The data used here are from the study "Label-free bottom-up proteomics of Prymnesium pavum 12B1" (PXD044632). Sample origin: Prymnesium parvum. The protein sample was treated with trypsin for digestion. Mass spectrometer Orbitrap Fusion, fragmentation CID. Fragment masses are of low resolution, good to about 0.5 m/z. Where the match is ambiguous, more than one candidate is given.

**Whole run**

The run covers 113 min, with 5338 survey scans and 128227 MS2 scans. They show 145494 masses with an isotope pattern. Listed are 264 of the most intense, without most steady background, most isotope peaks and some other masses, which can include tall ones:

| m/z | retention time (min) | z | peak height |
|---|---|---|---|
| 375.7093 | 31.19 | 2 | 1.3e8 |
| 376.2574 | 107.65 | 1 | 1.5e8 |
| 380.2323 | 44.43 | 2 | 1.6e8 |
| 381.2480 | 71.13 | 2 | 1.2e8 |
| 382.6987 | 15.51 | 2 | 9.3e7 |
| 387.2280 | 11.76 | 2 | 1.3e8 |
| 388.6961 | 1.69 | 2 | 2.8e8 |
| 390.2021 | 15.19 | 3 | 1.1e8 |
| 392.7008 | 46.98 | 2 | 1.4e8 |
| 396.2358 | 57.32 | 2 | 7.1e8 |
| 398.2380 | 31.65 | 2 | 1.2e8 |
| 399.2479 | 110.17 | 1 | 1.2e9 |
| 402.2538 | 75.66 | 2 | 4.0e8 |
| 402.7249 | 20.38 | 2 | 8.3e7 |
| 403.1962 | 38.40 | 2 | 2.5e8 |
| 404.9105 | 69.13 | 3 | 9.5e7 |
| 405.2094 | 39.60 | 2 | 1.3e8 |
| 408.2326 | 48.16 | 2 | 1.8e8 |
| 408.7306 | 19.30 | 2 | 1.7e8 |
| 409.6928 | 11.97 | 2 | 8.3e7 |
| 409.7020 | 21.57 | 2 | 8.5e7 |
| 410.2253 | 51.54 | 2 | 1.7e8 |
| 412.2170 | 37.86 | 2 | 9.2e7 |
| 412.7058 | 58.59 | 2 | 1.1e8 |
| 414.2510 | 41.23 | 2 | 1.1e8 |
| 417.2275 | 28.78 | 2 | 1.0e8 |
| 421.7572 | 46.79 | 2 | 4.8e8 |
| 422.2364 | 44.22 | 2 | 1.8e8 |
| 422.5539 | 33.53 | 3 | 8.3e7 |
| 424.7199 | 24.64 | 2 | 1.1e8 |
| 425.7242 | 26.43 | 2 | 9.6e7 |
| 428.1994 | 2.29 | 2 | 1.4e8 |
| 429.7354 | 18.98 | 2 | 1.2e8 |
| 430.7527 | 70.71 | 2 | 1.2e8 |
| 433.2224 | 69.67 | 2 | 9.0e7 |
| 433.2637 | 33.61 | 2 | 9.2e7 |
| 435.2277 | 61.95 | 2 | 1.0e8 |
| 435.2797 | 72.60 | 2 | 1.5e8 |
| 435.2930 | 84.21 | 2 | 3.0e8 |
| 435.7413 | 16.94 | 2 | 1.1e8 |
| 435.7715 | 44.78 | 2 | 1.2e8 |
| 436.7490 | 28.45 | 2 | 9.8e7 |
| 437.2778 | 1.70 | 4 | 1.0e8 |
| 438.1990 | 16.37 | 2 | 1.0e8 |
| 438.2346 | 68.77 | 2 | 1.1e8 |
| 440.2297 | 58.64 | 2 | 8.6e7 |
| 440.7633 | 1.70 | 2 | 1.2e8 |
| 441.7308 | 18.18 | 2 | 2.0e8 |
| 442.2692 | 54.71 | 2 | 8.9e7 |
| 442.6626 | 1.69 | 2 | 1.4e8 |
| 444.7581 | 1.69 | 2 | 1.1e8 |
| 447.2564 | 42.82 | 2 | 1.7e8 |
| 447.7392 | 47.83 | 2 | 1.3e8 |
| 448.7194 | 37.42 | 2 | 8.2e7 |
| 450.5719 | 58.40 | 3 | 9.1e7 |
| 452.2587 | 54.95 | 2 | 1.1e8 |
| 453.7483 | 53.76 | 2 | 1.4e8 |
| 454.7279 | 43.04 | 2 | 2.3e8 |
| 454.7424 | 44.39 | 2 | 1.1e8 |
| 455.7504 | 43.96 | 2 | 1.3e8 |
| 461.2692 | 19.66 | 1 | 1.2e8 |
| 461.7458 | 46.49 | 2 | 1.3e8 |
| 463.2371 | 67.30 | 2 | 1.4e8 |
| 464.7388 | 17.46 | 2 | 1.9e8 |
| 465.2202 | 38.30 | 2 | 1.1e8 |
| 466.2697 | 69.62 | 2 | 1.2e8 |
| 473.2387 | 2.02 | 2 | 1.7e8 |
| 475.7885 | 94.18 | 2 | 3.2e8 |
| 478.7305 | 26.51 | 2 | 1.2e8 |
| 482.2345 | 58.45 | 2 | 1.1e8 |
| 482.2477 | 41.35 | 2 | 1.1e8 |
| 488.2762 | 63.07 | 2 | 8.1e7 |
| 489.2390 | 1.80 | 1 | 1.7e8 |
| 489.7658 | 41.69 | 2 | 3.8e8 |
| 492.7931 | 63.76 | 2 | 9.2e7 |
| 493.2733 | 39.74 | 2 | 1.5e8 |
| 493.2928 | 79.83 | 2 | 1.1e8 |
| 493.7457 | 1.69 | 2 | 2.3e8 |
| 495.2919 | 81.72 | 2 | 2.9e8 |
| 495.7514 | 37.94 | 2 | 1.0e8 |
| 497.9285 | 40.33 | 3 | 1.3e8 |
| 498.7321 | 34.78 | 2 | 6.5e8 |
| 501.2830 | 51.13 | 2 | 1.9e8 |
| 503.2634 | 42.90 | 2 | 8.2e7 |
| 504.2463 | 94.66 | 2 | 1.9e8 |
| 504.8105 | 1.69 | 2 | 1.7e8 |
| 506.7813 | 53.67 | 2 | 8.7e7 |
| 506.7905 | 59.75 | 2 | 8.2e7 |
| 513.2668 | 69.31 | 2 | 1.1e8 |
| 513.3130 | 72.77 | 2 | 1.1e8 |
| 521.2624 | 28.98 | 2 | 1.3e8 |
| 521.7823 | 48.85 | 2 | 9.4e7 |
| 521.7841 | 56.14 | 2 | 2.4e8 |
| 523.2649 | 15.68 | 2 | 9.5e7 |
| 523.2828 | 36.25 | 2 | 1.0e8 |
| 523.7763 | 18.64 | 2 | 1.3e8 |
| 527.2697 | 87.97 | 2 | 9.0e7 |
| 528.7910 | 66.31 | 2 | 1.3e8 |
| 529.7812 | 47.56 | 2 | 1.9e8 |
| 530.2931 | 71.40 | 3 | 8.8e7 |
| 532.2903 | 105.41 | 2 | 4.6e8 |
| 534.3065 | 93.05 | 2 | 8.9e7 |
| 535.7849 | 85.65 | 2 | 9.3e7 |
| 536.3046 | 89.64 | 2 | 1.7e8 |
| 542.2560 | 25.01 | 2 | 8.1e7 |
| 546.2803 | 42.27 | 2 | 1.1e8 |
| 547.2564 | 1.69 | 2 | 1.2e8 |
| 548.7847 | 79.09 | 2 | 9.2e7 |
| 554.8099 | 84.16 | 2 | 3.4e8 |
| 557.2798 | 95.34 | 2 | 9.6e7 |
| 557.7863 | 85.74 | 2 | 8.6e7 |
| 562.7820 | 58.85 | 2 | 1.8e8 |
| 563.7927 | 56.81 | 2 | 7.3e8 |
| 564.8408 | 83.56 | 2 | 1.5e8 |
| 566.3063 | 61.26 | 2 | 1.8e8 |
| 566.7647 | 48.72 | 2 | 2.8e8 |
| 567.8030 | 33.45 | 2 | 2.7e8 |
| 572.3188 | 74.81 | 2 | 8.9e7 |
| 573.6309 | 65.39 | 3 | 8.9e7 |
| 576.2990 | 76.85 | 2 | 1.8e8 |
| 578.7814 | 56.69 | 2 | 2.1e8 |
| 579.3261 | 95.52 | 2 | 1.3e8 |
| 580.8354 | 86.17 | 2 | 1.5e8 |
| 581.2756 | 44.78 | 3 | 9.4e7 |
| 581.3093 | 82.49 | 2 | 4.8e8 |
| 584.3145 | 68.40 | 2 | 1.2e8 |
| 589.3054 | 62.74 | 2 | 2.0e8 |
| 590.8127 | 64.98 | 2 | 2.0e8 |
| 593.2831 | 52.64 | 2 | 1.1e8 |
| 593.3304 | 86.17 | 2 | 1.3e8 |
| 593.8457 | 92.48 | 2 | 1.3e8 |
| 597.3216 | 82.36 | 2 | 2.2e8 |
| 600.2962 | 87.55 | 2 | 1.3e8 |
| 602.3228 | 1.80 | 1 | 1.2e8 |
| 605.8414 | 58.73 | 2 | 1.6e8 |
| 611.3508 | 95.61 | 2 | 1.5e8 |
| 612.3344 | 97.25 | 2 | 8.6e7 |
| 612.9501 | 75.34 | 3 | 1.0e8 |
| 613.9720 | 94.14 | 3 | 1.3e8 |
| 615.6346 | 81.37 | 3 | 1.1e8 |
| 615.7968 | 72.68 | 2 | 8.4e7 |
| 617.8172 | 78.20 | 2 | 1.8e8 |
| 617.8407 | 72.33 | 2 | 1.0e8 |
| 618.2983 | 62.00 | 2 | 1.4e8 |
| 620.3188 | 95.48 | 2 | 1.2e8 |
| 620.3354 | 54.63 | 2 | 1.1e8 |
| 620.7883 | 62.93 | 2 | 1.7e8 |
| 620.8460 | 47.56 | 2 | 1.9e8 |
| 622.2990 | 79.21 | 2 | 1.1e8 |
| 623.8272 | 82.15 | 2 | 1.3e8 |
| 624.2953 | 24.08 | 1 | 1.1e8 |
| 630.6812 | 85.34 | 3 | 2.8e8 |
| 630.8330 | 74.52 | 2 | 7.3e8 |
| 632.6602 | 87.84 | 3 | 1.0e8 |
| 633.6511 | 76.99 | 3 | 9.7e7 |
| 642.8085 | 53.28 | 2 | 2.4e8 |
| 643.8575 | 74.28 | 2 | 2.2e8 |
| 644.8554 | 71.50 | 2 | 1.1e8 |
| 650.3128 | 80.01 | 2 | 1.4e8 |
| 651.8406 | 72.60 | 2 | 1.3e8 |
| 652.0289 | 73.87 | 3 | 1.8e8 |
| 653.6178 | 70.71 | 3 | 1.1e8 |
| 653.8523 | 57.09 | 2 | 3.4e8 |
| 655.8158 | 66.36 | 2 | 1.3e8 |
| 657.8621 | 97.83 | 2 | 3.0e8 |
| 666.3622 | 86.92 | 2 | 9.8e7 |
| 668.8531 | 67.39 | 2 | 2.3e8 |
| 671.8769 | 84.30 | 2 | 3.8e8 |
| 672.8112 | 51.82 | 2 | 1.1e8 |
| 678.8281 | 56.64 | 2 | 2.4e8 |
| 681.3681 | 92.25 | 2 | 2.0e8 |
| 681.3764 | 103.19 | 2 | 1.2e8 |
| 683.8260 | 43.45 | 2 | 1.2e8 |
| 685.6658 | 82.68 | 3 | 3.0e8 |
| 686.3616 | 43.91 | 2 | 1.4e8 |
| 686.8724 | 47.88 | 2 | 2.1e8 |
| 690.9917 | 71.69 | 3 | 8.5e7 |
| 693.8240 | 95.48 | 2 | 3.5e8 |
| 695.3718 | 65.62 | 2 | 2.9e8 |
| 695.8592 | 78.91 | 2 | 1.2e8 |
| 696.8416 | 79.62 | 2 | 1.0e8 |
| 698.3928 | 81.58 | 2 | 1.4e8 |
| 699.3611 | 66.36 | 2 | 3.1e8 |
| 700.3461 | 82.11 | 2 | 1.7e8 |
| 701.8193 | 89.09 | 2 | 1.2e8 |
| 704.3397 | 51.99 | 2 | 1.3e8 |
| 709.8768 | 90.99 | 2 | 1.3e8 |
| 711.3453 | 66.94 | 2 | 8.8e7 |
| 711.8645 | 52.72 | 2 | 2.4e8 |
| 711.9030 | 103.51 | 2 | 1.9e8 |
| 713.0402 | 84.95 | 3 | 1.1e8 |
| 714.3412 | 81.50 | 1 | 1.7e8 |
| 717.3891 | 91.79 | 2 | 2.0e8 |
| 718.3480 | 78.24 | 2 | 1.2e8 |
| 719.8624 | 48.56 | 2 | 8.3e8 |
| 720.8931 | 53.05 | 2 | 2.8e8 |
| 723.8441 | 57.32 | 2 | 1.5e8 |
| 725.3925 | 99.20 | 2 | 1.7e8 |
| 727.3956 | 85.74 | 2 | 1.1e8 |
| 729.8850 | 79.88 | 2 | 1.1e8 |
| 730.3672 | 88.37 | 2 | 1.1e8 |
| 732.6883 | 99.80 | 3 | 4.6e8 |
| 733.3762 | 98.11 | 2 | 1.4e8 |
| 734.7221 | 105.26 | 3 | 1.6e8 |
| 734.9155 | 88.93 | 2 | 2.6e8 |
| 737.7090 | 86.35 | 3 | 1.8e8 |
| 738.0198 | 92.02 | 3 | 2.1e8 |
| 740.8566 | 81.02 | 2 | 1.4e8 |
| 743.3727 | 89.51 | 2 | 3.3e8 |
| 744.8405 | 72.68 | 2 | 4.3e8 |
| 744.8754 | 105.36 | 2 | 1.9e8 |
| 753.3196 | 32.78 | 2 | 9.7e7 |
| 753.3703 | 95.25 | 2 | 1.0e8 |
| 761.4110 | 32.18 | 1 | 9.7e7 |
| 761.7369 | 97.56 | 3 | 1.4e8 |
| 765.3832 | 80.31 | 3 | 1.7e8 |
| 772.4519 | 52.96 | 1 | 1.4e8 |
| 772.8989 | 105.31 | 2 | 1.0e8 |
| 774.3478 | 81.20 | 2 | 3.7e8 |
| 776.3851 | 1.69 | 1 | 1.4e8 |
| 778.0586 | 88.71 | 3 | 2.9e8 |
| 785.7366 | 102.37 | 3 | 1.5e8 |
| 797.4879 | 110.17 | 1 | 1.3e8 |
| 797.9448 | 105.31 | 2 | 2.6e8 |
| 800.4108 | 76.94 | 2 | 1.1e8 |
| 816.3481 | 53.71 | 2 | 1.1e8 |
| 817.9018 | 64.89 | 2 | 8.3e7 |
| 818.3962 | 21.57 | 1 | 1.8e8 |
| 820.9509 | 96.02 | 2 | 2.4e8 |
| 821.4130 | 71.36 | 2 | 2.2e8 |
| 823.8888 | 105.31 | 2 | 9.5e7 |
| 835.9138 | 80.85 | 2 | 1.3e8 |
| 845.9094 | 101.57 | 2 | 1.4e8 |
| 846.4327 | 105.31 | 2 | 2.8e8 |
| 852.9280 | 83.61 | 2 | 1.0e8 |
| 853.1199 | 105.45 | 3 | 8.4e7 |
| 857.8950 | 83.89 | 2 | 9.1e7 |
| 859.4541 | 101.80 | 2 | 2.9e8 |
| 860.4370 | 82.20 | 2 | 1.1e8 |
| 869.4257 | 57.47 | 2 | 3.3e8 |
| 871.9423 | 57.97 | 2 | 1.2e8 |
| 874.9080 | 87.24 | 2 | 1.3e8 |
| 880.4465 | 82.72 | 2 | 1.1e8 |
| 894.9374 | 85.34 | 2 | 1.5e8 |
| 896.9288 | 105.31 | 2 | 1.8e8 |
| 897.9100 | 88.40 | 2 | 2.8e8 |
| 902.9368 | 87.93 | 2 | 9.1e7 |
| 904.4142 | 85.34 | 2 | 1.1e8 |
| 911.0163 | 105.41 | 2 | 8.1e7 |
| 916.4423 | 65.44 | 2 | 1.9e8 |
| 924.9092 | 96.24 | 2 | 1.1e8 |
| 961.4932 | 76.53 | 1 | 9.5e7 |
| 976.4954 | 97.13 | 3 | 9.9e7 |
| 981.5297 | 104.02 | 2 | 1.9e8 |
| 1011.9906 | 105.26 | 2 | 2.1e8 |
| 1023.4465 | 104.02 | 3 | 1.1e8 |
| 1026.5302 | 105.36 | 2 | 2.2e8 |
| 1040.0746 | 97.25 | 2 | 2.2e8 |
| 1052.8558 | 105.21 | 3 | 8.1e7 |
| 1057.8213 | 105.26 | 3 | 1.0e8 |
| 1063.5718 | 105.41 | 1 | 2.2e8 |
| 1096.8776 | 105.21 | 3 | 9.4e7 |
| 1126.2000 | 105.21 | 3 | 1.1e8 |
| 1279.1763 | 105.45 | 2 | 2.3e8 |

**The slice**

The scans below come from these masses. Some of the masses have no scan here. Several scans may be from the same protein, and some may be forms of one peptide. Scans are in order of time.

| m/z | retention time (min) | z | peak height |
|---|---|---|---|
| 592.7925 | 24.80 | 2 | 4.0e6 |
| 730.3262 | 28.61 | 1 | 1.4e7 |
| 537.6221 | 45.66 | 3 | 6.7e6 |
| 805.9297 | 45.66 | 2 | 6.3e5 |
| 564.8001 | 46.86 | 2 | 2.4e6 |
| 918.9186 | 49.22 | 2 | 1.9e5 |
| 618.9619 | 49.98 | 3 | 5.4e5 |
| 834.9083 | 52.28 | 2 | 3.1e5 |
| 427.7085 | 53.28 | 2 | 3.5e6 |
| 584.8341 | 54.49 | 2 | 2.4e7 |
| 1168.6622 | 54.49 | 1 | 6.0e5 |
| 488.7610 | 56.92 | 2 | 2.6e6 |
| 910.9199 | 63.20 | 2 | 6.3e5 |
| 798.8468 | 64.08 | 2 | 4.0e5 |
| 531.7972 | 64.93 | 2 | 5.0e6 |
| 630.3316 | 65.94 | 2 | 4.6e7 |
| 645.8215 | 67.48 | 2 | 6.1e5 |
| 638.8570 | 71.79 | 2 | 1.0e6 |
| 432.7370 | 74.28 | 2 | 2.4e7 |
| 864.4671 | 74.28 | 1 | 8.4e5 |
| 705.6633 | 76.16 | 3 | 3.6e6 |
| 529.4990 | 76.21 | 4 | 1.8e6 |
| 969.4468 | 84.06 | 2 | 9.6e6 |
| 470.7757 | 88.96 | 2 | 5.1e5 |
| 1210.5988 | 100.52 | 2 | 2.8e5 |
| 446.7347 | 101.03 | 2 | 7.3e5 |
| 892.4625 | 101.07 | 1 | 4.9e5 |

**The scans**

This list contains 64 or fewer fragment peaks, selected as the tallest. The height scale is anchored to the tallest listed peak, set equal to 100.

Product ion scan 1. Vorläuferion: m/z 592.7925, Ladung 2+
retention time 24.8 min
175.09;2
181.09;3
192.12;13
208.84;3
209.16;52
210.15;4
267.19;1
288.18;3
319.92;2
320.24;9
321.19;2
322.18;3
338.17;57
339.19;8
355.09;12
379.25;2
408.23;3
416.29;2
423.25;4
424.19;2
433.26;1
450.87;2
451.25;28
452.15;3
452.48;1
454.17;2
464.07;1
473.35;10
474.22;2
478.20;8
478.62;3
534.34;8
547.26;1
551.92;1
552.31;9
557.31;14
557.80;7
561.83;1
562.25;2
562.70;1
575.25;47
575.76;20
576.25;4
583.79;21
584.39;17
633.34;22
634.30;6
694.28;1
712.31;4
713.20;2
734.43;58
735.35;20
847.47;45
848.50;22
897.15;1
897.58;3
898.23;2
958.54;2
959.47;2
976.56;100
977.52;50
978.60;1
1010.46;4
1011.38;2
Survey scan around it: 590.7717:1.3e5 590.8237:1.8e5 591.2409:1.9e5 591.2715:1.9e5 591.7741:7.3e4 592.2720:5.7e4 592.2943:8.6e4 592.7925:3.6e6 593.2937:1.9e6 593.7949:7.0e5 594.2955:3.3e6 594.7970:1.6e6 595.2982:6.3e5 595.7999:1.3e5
Proposed peptide: no reliable match

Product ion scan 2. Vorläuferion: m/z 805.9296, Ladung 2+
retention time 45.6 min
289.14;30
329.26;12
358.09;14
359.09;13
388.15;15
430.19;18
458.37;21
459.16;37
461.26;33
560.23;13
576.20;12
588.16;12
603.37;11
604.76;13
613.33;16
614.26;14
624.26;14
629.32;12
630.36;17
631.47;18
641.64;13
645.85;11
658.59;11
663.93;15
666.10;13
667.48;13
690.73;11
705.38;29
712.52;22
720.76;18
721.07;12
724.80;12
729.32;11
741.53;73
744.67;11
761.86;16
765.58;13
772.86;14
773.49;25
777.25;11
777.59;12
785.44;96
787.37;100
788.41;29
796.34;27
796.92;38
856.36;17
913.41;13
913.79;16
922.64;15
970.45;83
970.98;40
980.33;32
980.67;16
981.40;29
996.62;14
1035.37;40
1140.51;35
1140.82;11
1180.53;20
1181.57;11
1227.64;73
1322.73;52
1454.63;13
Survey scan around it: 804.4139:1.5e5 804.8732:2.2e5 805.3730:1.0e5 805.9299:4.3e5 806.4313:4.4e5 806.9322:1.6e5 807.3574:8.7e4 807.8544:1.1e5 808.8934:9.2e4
Proposed peptide: AVNVSGLGGAPVKGDGGR
Chance of being right: 0.99
What each peak is: 289.14 = y3; 461.26 = y5; 785.44 = y8; 856.36 = y9; 913.41 = y10; 970.45 = y11; 1140.51 = y13; 1227.64 = y14; 663.93 = y15(2+); 721.07 = y16(2+); 1322.73 = b15; 624.26 = b7-NH3; 613.33 = a7; 796.92 = prec-H2O(2+)

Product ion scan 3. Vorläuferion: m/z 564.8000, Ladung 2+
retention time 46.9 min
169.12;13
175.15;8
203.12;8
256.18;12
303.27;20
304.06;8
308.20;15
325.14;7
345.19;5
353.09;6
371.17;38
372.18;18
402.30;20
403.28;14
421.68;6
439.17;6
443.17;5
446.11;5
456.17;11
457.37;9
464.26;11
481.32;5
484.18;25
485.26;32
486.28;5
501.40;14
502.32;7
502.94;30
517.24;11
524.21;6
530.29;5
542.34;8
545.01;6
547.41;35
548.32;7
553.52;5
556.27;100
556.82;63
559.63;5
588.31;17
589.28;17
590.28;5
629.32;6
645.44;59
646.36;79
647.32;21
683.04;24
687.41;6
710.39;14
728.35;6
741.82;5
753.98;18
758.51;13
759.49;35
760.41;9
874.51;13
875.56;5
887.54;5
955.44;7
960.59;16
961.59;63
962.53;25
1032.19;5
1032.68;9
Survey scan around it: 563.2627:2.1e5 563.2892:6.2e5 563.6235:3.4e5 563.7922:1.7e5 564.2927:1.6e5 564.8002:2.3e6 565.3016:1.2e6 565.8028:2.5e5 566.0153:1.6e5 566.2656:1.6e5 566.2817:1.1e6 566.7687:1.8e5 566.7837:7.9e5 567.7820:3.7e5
Proposed peptide: PASDLGSVVQR
Chance of being right: 0.99
What each peak is: 175.15 = y1; 303.27 = y2; 402.30 = y3; 501.40 = y4; 588.31 = y5; 645.44 = y6; 758.51 = y7; 960.59 = y9; 169.12 = b2; 256.18 = b3; 371.17 = b4; 484.18 = b5; 353.09 = b4-H2O; 556.27 = prec-H2O(2+)

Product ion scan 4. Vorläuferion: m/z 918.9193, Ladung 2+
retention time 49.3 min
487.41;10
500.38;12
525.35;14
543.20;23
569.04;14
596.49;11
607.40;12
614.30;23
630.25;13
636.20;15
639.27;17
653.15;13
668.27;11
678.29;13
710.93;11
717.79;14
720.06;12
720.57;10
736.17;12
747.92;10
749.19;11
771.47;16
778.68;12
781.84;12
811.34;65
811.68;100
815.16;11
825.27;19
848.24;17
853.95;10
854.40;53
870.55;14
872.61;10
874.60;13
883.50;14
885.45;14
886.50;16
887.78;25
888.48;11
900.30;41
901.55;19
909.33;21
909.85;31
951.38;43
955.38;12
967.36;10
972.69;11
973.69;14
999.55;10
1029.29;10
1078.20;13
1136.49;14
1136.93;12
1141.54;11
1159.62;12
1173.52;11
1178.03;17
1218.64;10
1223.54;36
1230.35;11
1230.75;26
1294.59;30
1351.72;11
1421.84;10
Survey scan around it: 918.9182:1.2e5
Proposed peptide: SAAELAASGQSDAAGEM[+15.9949]VR
Chance of being right: 0.90
What each peak is: 607.40 = y5; 678.29 = y6; 951.38 = y9; 1136.49 = y11; 1223.54 = y12; 1294.59 = y13; 543.20 = b6; 614.30 = b7; 886.50 = b10; 1159.62 = b13; 525.35 = b6-H2O; 955.38 = b11-H2O; 1141.54 = b13-H2O; 909.85 = prec-H2O(2+)

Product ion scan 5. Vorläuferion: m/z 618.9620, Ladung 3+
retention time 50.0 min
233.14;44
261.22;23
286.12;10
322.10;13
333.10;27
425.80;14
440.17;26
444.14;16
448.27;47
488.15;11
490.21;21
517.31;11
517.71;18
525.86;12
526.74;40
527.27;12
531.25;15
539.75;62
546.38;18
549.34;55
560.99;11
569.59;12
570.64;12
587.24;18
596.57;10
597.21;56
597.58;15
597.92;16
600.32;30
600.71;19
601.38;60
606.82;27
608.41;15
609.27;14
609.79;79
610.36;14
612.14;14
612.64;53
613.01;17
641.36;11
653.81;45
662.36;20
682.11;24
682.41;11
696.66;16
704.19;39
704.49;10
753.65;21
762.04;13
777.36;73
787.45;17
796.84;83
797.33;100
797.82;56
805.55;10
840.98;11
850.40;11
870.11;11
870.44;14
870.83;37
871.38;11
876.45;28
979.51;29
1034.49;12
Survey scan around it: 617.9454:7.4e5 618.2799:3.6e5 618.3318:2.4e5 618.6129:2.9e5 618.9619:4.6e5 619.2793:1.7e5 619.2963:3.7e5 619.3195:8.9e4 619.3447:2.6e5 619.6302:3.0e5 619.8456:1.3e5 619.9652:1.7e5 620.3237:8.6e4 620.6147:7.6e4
Proposed peptide: LSHASGEPAEVDLTDGTR
Chance of being right: 0.99
What each peak is: 333.10 = y3; 448.27 = y4; 549.34 = y5; 662.36 = y6; 777.36 = y7; 876.45 = y8; 587.24 = y11(2+); 682.41 = b7; 850.40 = b9; 425.80 = b9(2+); 979.51 = b10; 490.21 = b10(2+); 539.75 = b11(2+); 597.21 = b12(2+); 653.81 = b13(2+); 704.19 = b14(2+); 762.04 = b15(2+); 840.98 = b17(2+)

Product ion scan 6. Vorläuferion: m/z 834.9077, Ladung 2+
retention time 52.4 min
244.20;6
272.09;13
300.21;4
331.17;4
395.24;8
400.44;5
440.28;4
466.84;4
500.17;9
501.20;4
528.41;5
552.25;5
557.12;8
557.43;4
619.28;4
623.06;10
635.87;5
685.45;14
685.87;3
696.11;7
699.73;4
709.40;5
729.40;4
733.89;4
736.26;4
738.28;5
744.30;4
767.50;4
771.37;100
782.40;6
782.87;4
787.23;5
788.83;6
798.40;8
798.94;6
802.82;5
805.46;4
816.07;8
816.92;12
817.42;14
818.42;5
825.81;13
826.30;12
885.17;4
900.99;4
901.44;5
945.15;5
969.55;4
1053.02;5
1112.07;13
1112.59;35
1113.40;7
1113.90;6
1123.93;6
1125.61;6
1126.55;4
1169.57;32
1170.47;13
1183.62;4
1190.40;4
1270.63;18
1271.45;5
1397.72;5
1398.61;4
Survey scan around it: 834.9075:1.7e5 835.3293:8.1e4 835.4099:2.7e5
Proposed peptide: AVEVTGPNGDTVQ[+0.9840]GAPR
Chance of being right: 0.50
Next best: AVEVTGPN[+0.9840]GDTVQGAPR (0.30)
The peaks do not settle the modification site.
What each peak is, assuming the first: 729.40 = y7; 901.44 = y9; 1112.59 = y11; 1169.57 = y12; 1270.63 = y13; 635.87 = y13(2+); 685.45 = y14(2+); 300.21 = b3; 500.17 = b5; 1397.72 = b15; 272.09 = y2 or a3; 825.81 = prec-H2O(2+); 1113.40 = y11+i; 1170.47 = y12+i; 1271.45 = y13+i; 1398.61 = b15+i

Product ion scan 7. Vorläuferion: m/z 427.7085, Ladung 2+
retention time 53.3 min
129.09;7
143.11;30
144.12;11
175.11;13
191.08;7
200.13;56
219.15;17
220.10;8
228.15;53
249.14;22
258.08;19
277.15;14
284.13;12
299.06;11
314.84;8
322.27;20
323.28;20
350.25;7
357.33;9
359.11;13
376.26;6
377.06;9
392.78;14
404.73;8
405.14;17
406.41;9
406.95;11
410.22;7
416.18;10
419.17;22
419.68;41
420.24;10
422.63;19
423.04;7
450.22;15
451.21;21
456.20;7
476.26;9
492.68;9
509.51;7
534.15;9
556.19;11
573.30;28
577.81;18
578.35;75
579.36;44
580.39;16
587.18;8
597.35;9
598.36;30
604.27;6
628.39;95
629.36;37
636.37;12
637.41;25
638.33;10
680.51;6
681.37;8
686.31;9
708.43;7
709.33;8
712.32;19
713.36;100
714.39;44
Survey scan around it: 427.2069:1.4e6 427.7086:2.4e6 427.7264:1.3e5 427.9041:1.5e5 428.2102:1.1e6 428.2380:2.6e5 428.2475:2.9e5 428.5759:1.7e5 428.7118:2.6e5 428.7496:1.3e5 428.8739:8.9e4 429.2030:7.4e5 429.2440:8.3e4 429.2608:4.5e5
Proposed peptide: unknown

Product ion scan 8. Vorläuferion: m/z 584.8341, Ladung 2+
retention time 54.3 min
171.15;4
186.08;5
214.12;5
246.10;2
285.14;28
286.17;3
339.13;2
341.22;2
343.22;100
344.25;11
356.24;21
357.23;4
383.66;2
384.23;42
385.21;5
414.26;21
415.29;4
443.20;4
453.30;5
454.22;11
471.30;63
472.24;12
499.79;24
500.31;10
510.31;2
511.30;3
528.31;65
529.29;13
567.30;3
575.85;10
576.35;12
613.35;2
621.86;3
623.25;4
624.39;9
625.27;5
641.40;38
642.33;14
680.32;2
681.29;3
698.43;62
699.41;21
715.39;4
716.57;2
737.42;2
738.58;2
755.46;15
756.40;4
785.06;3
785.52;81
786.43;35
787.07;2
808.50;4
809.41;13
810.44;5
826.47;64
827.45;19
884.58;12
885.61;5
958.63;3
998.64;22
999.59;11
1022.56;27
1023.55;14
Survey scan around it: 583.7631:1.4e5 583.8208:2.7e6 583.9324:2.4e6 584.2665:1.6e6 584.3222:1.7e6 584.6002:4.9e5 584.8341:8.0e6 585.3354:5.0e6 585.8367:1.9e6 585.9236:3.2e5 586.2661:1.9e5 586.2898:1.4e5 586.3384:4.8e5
Compared with scan 2, the neutral mass is about 442.19 Da lighter. Shifted by that mass: scan 2's y8 to 343.22 (y3 here), y9 to 414.26 (y4 here), y11 to 528.31 (y6 here), y13 to 698.43 (y8 here), y14 to 785.52 (y9 here).
Proposed peptide: AVNVSGLGGAPVK
Chance of being right: 0.99
What each peak is: 343.22 = y3; 414.26 = y4; 528.31 = y6; 641.40 = y7; 698.43 = y8; 785.52 = y9; 884.58 = y10; 998.64 = y11; 499.79 = y11(2+); 171.15 = b2; 285.14 = b3; 384.23 = b4; 755.46 = b9; 826.47 = b10; 1022.56 = b12; 454.22 = b5-NH3; 680.32 = b8-H2O; 737.42 = b9-H2O; 808.50 = b10-H2O; 809.41 = b10-NH3; 356.24 = a4; 443.20 = a5; 613.35 = a7; 471.30 = y5 or b5; 624.39 = b7-NH3 or y7-NH3; 575.85 = prec-H2O(2+); 385.21 = b4+i; 415.29 = y4+i; 529.29 = y6+i; 642.33 = y7+i; 699.41 = y8+i; 756.40 = b9+i; 786.43 = y9+i; 810.44 = b10-NH3+i; 827.45 = b10+i; 885.61 = y10+i; 999.59 = y11+i; 1023.55 = b12+i

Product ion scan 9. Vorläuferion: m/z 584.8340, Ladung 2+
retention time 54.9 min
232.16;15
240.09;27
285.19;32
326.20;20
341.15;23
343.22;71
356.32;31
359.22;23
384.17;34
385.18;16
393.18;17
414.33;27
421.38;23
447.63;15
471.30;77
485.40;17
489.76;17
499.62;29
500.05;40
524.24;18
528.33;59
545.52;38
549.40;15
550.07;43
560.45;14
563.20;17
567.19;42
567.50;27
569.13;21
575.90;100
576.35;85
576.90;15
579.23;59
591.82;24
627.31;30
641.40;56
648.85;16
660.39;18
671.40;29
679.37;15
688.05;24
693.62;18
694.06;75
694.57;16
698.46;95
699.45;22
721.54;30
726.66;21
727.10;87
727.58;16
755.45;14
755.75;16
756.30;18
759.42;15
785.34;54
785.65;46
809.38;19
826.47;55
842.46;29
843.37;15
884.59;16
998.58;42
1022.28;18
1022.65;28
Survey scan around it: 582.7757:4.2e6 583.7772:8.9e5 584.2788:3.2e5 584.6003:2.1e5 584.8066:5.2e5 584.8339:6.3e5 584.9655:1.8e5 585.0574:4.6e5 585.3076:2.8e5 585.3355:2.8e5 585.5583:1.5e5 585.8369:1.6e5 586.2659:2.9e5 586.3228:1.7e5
The same precursor as scan 8. The peaks in common include scan 8's y4, y6, y7, y8, y9, y10, y11 and y11(2+).
Proposed peptide: AVNVSGLGGAPVK
Chance of being right: 0.99
What each peak is: 343.22 = y3; 414.33 = y4; 528.33 = y6; 641.40 = y7; 698.46 = y8; 785.34 = y9; 884.59 = y10; 998.58 = y11; 500.05 = y11(2+); 549.40 = y12(2+); 285.19 = b3; 384.17 = b4; 755.45 = b9; 826.47 = b10; 1022.65 = b12; 326.20 = y3-NH3; 809.38 = b10-NH3; 471.30 = y5 or b5; 575.90 = prec-H2O(2+); 699.45 = y8+i

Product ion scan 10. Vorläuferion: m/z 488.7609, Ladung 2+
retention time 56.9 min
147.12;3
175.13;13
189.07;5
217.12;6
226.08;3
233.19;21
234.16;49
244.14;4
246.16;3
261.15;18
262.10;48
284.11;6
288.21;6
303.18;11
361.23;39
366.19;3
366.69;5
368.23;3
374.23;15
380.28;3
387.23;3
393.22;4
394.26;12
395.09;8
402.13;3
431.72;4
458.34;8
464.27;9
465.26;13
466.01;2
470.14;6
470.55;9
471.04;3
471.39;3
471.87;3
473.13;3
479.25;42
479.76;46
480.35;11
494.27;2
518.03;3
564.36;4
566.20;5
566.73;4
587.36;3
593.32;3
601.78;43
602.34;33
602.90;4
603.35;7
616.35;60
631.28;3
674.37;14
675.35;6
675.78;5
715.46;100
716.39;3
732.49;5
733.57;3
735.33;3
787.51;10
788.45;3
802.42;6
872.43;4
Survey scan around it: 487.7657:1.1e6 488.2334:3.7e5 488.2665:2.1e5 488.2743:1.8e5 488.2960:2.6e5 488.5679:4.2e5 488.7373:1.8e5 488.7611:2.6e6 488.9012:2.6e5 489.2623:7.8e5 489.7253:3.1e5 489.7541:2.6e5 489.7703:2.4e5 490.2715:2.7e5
Proposed peptide: NFVELAQR
Chance of being right: 0.99
What each peak is: 175.13 = y1; 303.18 = y2; 374.23 = y3; 616.35 = y5; 715.46 = y6; 431.72 = y7(2+); 262.10 = b2; 361.23 = b3; 603.35 = b5; 674.37 = b6; 802.42 = b7; 473.13 = b4-NH3; 234.16 = a2; 479.76 = prec-H2O(2+); 675.35 = b6+i; 716.39 = y6+i

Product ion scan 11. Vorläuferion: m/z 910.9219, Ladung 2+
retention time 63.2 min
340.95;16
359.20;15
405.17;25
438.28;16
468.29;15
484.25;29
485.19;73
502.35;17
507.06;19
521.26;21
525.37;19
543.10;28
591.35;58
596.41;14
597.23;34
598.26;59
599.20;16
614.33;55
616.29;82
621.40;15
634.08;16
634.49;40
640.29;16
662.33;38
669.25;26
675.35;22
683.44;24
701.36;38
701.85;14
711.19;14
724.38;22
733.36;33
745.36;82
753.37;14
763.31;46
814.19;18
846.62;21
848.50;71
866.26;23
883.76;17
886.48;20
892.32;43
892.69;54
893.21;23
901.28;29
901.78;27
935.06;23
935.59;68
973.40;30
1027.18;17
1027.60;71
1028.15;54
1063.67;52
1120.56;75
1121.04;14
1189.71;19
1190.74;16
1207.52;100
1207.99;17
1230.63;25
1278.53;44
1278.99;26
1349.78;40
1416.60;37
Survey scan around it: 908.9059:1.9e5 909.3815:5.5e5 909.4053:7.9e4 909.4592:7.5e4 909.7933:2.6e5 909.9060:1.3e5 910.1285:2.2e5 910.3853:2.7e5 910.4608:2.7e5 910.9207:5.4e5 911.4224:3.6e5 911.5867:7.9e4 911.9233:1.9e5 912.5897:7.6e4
Compared with scan 4, this peptide measures about 15.99 Da lighter. The peaks in common include scan 4's b7 and b10. Shifted by that mass: that scan's y5 to 591.35, y6 to 662.33, y9 to 935.59, y11 to 1120.56, y12 to 1207.52.
Proposed peptide: SAAELAASGQSDAAGEMVR
Chance of being right: 0.99
What each peak is: 405.17 = y3; 591.35 = y5; 662.33 = y6; 733.36 = y7; 848.50 = y8; 935.59 = y9; 468.29 = y9(2+); 1063.67 = y10; 1120.56 = y11; 1207.52 = y12; 1278.53 = y13; 1349.78 = y14; 675.35 = y14(2+); 359.20 = b4; 614.33 = b7; 701.36 = b8; 886.48 = b10; 973.40 = b11; 1230.63 = b14; 1416.60 = b16; 525.37 = b6-H2O; 596.41 = b7-H2O; 683.44 = b8-H2O; 901.78 = prec-H2O(2+)

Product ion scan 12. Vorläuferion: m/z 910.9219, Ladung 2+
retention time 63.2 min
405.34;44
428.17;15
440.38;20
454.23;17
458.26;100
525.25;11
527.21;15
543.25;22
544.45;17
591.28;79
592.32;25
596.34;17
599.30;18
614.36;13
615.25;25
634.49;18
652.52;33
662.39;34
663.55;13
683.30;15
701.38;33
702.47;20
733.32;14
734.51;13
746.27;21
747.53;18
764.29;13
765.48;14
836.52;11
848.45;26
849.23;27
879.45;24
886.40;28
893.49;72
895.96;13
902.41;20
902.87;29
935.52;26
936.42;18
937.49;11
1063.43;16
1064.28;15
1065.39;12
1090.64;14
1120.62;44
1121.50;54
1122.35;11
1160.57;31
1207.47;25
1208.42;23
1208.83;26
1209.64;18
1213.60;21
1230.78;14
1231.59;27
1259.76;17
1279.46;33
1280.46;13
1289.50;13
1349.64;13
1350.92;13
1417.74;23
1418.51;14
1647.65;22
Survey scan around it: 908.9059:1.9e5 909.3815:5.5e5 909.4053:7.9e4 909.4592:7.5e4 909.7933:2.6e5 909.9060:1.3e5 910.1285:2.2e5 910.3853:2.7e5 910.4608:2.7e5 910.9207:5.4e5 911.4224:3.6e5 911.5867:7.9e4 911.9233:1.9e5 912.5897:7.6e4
Same precursor as scan 11 and at about the same time. Recurring here: that scan's y6, y7, y8, y9, y10, y11, y12 and y14.
Proposed peptide: SAAELAASGQSDAAGEMVR
Chance of being right: 0.99
What each peak is: 405.34 = y3; 591.28 = y5; 662.39 = y6; 733.32 = y7; 848.45 = y8; 935.52 = y9; 1063.43 = y10; 1120.62 = y11; 1207.47 = y12; 1349.64 = y14; 543.25 = b6; 614.36 = b7; 701.38 = b8; 886.40 = b10; 1230.78 = b14; 454.23 = b5-H2O; 525.25 = b6-H2O; 596.34 = b7-H2O; 683.30 = b8-H2O; 1213.60 = b14-NH3; 592.32 = y5+i; 663.55 = y6+i; 936.42 = y9+i; 1208.42 = y12+i

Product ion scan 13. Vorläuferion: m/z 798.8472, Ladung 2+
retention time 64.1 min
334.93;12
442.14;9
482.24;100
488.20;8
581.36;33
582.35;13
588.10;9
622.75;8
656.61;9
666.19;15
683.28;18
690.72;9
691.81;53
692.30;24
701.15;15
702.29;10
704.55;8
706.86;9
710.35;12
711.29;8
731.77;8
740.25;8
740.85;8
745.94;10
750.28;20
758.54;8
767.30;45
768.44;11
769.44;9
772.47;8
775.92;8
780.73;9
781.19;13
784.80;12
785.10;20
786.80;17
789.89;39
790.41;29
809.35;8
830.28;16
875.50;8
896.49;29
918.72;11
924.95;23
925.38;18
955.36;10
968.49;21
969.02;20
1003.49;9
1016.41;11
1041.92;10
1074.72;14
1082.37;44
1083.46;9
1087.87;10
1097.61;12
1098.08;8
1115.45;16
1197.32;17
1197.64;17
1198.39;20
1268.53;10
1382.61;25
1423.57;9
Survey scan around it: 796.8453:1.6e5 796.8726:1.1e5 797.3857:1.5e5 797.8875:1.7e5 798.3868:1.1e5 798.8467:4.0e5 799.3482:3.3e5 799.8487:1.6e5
Proposed peptide: TINADGEEGEVFC[+57.0215]R
Chance of being right: 0.99
What each peak is: 334.93 = y2; 482.24 = y3; 581.36 = y4; 710.35 = y5; 767.30 = y6; 896.49 = y7; 1082.37 = y9; 1197.64 = y10; 1268.53 = y11; 1382.61 = y12; 691.81 = y12(2+); 701.15 = b7; 830.28 = b8; 1016.41 = b10; 1115.45 = b11; 750.28 = y6-NH3; 683.28 = b7-H2O; 789.89 = prec-H2O(2+); 582.35 = y4+i; 768.44 = y6+i; 1083.46 = y9+i

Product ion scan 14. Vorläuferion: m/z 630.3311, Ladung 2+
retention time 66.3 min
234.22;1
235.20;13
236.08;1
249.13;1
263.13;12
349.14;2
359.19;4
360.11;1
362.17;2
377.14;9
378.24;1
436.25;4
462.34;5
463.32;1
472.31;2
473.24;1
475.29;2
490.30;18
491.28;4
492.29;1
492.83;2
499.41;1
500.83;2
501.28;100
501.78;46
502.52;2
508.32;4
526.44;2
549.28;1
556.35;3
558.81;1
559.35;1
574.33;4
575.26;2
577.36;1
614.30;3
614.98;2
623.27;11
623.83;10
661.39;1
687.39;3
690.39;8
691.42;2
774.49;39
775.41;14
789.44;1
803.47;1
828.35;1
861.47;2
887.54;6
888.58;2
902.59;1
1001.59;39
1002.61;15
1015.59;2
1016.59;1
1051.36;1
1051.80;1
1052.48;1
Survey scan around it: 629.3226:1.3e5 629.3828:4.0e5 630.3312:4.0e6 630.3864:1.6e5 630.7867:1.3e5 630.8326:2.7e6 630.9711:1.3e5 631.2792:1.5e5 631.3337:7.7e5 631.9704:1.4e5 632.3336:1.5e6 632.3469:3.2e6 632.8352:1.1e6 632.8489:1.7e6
Proposed peptide: not identified

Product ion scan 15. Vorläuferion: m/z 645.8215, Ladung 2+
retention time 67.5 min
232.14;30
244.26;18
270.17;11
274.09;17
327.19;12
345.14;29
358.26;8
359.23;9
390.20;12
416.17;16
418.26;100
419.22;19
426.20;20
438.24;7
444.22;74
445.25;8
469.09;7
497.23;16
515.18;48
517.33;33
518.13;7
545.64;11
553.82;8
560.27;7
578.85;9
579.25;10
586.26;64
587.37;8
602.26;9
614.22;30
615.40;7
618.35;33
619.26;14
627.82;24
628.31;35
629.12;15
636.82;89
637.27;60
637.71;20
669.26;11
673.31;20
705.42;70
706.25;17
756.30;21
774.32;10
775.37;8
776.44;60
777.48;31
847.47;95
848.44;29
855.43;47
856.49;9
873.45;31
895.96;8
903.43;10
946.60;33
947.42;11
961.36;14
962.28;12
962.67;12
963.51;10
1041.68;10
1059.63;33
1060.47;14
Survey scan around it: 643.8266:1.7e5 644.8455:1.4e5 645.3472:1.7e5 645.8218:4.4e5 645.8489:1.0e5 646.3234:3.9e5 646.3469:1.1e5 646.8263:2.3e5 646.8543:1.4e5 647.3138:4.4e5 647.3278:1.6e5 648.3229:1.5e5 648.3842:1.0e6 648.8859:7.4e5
Proposed peptide: SDAAVAASTVWGR
Chance of being right: 0.99
What each peak is: 232.14 = y2; 418.26 = y3; 517.33 = y4; 618.35 = y5; 705.42 = y6; 776.44 = y7; 847.47 = y8; 946.60 = y9; 274.09 = b3; 345.14 = b4; 444.22 = b5; 515.18 = b6; 586.26 = b7; 673.31 = b8; 774.32 = b9; 873.45 = b10; 1059.63 = b11; 327.19 = b4-H2O; 426.20 = b5-H2O; 497.23 = b6-H2O; 756.30 = b9-H2O; 855.43 = b10-H2O; 416.17 = a5; 636.82 = prec-H2O(2+); 419.22 = y3+i; 445.25 = b5+i; 518.13 = y4+i; 587.37 = b7+i; 619.26 = y5+i; 706.25 = y6+i; 777.48 = y7+i; 848.44 = y8+i; 856.49 = b10-H2O+i; 947.42 = y9+i; 1060.47 = b11+i

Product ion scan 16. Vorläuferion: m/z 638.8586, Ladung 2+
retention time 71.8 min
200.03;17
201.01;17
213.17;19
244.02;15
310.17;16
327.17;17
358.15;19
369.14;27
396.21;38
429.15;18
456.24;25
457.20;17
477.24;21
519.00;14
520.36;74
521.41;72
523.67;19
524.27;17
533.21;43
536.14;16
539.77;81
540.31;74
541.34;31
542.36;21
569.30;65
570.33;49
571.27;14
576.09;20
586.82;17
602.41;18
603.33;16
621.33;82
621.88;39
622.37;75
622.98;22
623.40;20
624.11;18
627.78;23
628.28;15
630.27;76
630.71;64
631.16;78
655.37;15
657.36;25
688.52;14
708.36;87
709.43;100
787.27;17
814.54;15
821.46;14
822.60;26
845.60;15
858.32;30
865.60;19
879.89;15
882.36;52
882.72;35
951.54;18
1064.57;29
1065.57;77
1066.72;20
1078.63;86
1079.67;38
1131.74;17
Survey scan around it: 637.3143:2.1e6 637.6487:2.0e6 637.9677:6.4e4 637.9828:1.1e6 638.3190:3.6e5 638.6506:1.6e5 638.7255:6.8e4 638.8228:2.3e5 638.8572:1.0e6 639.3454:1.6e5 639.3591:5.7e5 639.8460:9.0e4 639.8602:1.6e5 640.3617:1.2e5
Proposed peptide: LVNELSTPIYK
Chance of being right: 0.99
What each peak is: 520.36 = y4; 621.33 = y5; 708.36 = y6; 821.46 = y7; 1064.57 = y9; 213.17 = b2; 327.17 = b3; 456.24 = b4; 569.30 = b5; 310.17 = y2 or b3-NH3

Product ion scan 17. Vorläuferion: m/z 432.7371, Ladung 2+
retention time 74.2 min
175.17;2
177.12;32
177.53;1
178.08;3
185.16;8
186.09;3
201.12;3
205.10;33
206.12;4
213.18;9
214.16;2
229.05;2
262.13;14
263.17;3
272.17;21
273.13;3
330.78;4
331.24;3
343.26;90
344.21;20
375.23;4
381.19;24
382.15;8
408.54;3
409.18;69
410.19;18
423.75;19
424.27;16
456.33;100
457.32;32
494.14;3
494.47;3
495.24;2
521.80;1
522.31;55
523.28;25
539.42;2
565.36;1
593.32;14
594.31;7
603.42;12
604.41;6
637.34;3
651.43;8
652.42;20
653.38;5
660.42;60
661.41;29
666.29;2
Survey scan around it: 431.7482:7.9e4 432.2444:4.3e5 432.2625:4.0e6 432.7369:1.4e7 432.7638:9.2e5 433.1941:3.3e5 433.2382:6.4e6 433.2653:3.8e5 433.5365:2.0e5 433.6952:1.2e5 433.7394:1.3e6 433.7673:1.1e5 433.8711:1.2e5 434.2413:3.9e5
Proposed peptide: GFGFIAPR
Chance of being right: 0.99
What each peak is: 175.17 = y1; 272.17 = y2; 343.26 = y3; 456.33 = y4; 603.42 = y5; 660.42 = y6; 330.78 = y6(2+); 205.10 = b2; 262.13 = b3; 409.18 = b4; 522.31 = b5; 593.32 = b6; 177.12 = a2; 381.19 = a4; 423.75 = prec-H2O(2+); 410.19 = b4+i; 457.32 = y4+i; 523.28 = b5+i; 594.31 = b6+i; 604.41 = y5+i; 661.41 = y6+i

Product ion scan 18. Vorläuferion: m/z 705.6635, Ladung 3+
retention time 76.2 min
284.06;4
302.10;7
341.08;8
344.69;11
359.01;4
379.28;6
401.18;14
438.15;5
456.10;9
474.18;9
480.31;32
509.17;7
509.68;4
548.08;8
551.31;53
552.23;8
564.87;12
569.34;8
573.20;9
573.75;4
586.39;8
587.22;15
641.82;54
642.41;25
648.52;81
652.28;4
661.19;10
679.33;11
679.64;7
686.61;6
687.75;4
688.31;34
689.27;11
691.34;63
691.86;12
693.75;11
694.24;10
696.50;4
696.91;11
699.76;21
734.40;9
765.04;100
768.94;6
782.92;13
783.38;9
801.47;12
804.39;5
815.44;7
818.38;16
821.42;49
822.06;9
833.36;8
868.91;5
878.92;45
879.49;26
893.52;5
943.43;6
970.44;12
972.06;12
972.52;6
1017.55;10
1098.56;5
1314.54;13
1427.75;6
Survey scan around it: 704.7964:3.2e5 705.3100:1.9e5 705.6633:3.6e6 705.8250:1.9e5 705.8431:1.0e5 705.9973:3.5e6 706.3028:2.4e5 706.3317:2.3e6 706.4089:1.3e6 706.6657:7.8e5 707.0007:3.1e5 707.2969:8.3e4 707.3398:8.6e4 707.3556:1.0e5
Proposed peptide: GDGEDLFVHQSEIHATGFR
Chance of being right: 0.99
What each peak is: 379.28 = y3; 480.31 = y4; 551.31 = y5; 688.31 = y6; 344.69 = y6(2+); 801.47 = y7; 401.18 = y7(2+); 1017.55 = y9; 509.17 = y9(2+); 573.20 = y10(2+); 641.82 = y11(2+); 691.34 = y12(2+); 765.04 = y13(2+); 821.42 = y14(2+); 548.08 = y14(3+); 878.92 = y15(2+); 586.39 = y15(3+); 943.43 = y16(2+); 972.06 = y17(2+); 648.52 = y17(3+); 359.01 = b4; 474.18 = b5; 587.22 = b6; 734.40 = b7; 833.36 = b8; 970.44 = b9; 1098.56 = b10; 1314.54 = b12; 1427.75 = b13; 782.92 = b14(2+); 818.38 = b15(2+); 868.91 = b16(2+); 341.08 = b4-H2O; 456.10 = b5-H2O; 815.44 = b8-H2O; 699.76 = prec-H2O(3+); 552.23 = y5+i; 689.27 = y6+i

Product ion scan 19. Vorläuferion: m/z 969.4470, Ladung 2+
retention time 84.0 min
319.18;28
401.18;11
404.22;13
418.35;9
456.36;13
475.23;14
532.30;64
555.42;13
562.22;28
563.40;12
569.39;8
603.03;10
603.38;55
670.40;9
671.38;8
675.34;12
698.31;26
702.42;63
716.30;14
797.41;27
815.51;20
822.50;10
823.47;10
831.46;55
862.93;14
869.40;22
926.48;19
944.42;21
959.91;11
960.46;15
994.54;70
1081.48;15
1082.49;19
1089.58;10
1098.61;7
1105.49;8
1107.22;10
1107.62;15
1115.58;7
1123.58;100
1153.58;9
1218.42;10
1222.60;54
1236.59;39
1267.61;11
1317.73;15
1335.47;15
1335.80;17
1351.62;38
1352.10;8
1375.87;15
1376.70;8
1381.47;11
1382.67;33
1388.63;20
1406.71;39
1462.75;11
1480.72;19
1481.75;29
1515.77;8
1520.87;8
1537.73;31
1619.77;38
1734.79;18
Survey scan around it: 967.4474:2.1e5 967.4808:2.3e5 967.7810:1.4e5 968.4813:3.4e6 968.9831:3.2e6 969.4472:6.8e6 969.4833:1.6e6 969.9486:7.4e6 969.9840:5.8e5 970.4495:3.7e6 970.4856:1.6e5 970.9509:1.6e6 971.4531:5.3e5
Proposed peptide: SLAEGEEVEYEVANVDGK
Chance of being right: 0.99
What each peak is: 319.18 = y3; 418.35 = y4; 532.30 = y5; 603.38 = y6; 702.42 = y7; 831.46 = y8; 994.54 = y9; 1123.58 = y10; 562.22 = y10(2+); 1222.60 = y11; 1351.62 = y12; 1480.72 = y13; 1537.73 = y14; 869.40 = y16(2+); 401.18 = b4; 716.30 = b7; 815.51 = b8; 944.42 = b9; 1107.62 = b10; 1236.59 = b11; 1406.71 = b13; 1619.77 = b15; 1734.79 = b16; 1105.49 = y10-H2O; 603.03 = y11-H2O(2+); 1462.75 = y13-H2O; 569.39 = b6-H2O; 698.31 = b7-H2O; 797.41 = b8-H2O; 926.48 = b9-H2O; 1089.58 = b10-H2O; 1388.63 = b13-H2O; 960.46 = prec-H2O(2+)

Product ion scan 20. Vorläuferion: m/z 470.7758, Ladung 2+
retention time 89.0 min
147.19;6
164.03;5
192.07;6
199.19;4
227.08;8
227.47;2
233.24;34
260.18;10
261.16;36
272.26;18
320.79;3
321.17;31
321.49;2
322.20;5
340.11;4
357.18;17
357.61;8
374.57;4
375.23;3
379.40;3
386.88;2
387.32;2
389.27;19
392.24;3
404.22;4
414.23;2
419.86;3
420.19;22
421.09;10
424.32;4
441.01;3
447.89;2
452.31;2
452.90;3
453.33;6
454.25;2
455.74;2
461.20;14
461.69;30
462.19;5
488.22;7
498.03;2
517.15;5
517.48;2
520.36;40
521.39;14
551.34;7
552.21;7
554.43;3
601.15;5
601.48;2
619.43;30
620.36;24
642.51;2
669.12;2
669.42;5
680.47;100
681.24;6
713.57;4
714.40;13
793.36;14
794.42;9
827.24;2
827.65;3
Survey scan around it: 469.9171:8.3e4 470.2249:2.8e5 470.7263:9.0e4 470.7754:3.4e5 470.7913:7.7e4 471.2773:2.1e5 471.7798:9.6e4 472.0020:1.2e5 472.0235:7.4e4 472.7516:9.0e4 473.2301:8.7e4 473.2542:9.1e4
Proposed peptide: LFYLSGLK
Chance of being right: 0.99
What each peak is: 147.19 = y1; 260.18 = y2; 404.22 = y4; 680.47 = y6; 261.16 = b2; 424.32 = b3; 387.32 = y4-NH3; 233.24 = a2; 461.69 = prec-H2O(2+)

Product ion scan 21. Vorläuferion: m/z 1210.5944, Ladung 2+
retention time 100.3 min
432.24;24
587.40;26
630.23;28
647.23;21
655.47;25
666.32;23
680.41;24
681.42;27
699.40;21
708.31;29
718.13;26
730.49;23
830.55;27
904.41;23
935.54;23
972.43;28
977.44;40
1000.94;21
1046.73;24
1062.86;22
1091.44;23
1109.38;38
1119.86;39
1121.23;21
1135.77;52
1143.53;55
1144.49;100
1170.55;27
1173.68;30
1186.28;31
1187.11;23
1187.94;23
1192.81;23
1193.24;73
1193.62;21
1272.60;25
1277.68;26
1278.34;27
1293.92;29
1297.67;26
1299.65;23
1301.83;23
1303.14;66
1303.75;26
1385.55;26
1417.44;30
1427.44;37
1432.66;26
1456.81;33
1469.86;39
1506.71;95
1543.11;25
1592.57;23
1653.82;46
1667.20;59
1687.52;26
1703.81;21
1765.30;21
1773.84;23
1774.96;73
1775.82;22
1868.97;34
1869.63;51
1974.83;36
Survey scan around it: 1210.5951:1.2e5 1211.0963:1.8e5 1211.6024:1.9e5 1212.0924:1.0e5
Proposed peptide: YLEAAVNQDDASPSEISSLAALR
Chance of being right: 0.90
What each peak is: 630.23 = y6; 1046.73 = y10; 1143.53 = y11; 1301.83 = y13; 1773.84 = y17; 972.43 = y19(2+); 647.23 = b6; 1277.68 = b12; 1703.81 = b16; 699.40 = y7-H2O; 1091.44 = a10; 830.55 = y8 or y16(2+)

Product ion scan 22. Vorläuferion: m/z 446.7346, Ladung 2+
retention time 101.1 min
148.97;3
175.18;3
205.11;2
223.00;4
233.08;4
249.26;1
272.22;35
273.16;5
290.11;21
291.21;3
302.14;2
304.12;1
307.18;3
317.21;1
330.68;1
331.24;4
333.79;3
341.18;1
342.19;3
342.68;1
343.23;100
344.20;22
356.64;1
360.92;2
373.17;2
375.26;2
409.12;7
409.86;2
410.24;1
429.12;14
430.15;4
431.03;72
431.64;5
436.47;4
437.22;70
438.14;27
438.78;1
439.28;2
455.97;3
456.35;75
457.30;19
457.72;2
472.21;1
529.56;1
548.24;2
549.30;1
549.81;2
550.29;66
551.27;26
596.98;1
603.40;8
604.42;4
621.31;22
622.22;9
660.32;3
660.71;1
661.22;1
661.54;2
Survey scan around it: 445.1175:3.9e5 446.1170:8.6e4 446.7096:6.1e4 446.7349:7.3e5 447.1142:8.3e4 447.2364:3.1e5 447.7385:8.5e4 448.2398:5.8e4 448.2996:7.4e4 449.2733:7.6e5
Against scan 17, the neutral mass is about 28.00 Da heavier. The peaks in common include that scan's y1, y2, y3, y4 and y6. Moved by the same mass: that scan's b2 to 233.08, b3 to 290.11, b4 to 437.22, b5 to 550.29, b6 to 621.31.
Proposed peptide: [+27.9949]-GFGFIAPR
Chance of being right: 0.90
What each peak is: 175.18 = y1; 272.22 = y2; 343.23 = y3; 456.35 = y4; 660.32 = y6; 233.08 = b2; 290.11 = b3; 437.22 = b4; 550.29 = b5; 621.31 = b6; 438.14 = b4+i; 457.30 = y4+i; 551.27 = b5+i; 622.22 = b6+i

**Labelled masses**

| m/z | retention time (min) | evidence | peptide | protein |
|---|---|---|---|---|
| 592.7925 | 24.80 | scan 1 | unknown | - |
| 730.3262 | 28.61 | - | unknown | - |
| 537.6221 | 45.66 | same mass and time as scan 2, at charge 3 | AVNVSGLGGAPVKGDGGR | CSD domain-containing protein (A0AB34J5C2) |
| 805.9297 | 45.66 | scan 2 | AVNVSGLGGAPVKGDGGR | CSD domain-containing protein (A0AB34J5C2) |
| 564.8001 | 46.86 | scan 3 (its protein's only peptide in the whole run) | PASDLGSVVQR | Uncharacterized protein (A0AB34K2B1) (rests on one peptide) |
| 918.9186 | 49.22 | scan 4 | SAAELAASGQSDAAGEM[+15.9949]VR | Uncharacterized protein (A0AB34JN93) |
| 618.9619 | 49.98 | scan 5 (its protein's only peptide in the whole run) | LSHASGEPAEVDLTDGTR | Ubiquitin-like domain-containing protein (A0AB34IKU4) (rests on one peptide) |
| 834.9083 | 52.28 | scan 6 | AVEVTGPNGDTVQ[+0.9840]GAPR (uncertain) | CSD domain-containing protein (A0AB34J5C2), if the peptide is right |
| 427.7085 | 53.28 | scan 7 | unknown | - |
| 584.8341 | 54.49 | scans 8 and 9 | AVNVSGLGGAPVK | CSD domain-containing protein (A0AB34J5C2) |
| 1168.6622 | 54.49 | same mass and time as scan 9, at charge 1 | AVNVSGLGGAPVK | CSD domain-containing protein (A0AB34J5C2) |
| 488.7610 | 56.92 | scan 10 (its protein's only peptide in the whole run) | NFVELAQR | Peptidyl-prolyl cis-trans isomerase (A0AB34JJW0) (rests on one peptide) |
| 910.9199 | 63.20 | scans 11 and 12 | SAAELAASGQSDAAGEMVR | Uncharacterized protein (A0AB34JN93) |
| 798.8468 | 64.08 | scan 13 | TINADGEEGEVFC[+57.0215]R | Adenylate kinase (A0AB34II17) |
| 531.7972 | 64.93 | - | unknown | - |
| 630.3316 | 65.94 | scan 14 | unknown | - |
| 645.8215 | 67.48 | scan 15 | SDAAVAASTVWGR | Uncharacterized protein (A0AB34JN93) |
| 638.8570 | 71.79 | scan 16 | LVNELSTPIYK | Uncharacterized protein (A0AB34JN93) |
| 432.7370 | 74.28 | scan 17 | GFGFIAPR | CSD domain-containing protein (A0AB34J5C2) |
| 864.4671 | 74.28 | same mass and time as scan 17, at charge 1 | GFGFIAPR | CSD domain-containing protein (A0AB34J5C2) |
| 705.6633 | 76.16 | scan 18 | GDGEDLFVHQSEIHATGFR | CSD domain-containing protein (A0AB34J5C2) |
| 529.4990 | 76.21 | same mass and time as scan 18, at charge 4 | GDGEDLFVHQSEIHATGFR | CSD domain-containing protein (A0AB34J5C2) |
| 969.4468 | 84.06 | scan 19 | SLAEGEEVEYEVANVDGK | CSD domain-containing protein (A0AB34J5C2) |
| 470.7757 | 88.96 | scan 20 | LFYLSGLK | Bms1-type G domain-containing protein (A0AB34I7B0) |
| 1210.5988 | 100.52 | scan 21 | YLEAAVNQDDASPSEISSLAALR | Uncharacterized protein (A0AB34JN93) |
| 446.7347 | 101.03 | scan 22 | [+27.9949]-GFGFIAPR | CSD domain-containing protein (A0AB34J5C2) |
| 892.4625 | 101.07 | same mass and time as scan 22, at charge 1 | [+27.9949]-GFGFIAPR | CSD domain-containing protein (A0AB34J5C2) |

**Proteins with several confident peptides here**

- Scans 2, 8, 9, 17, 18, 19 and 22: 5 peptides of CSD domain-containing protein (AB1Y20_005265, A0AB34J5C2). These scans cover residues 44-61, 64-81 and 115-141 of its 190 residues. Scan 6 may belong here too.
- Scans 4, 11, 12, 15, 16 and 21: 4 peptides of Uncharacterized protein (AB1Y20_018170, A0AB34JN93). These scans cover residues 192-214, 280-290, 392-404 and 437-455 of its 660 residues.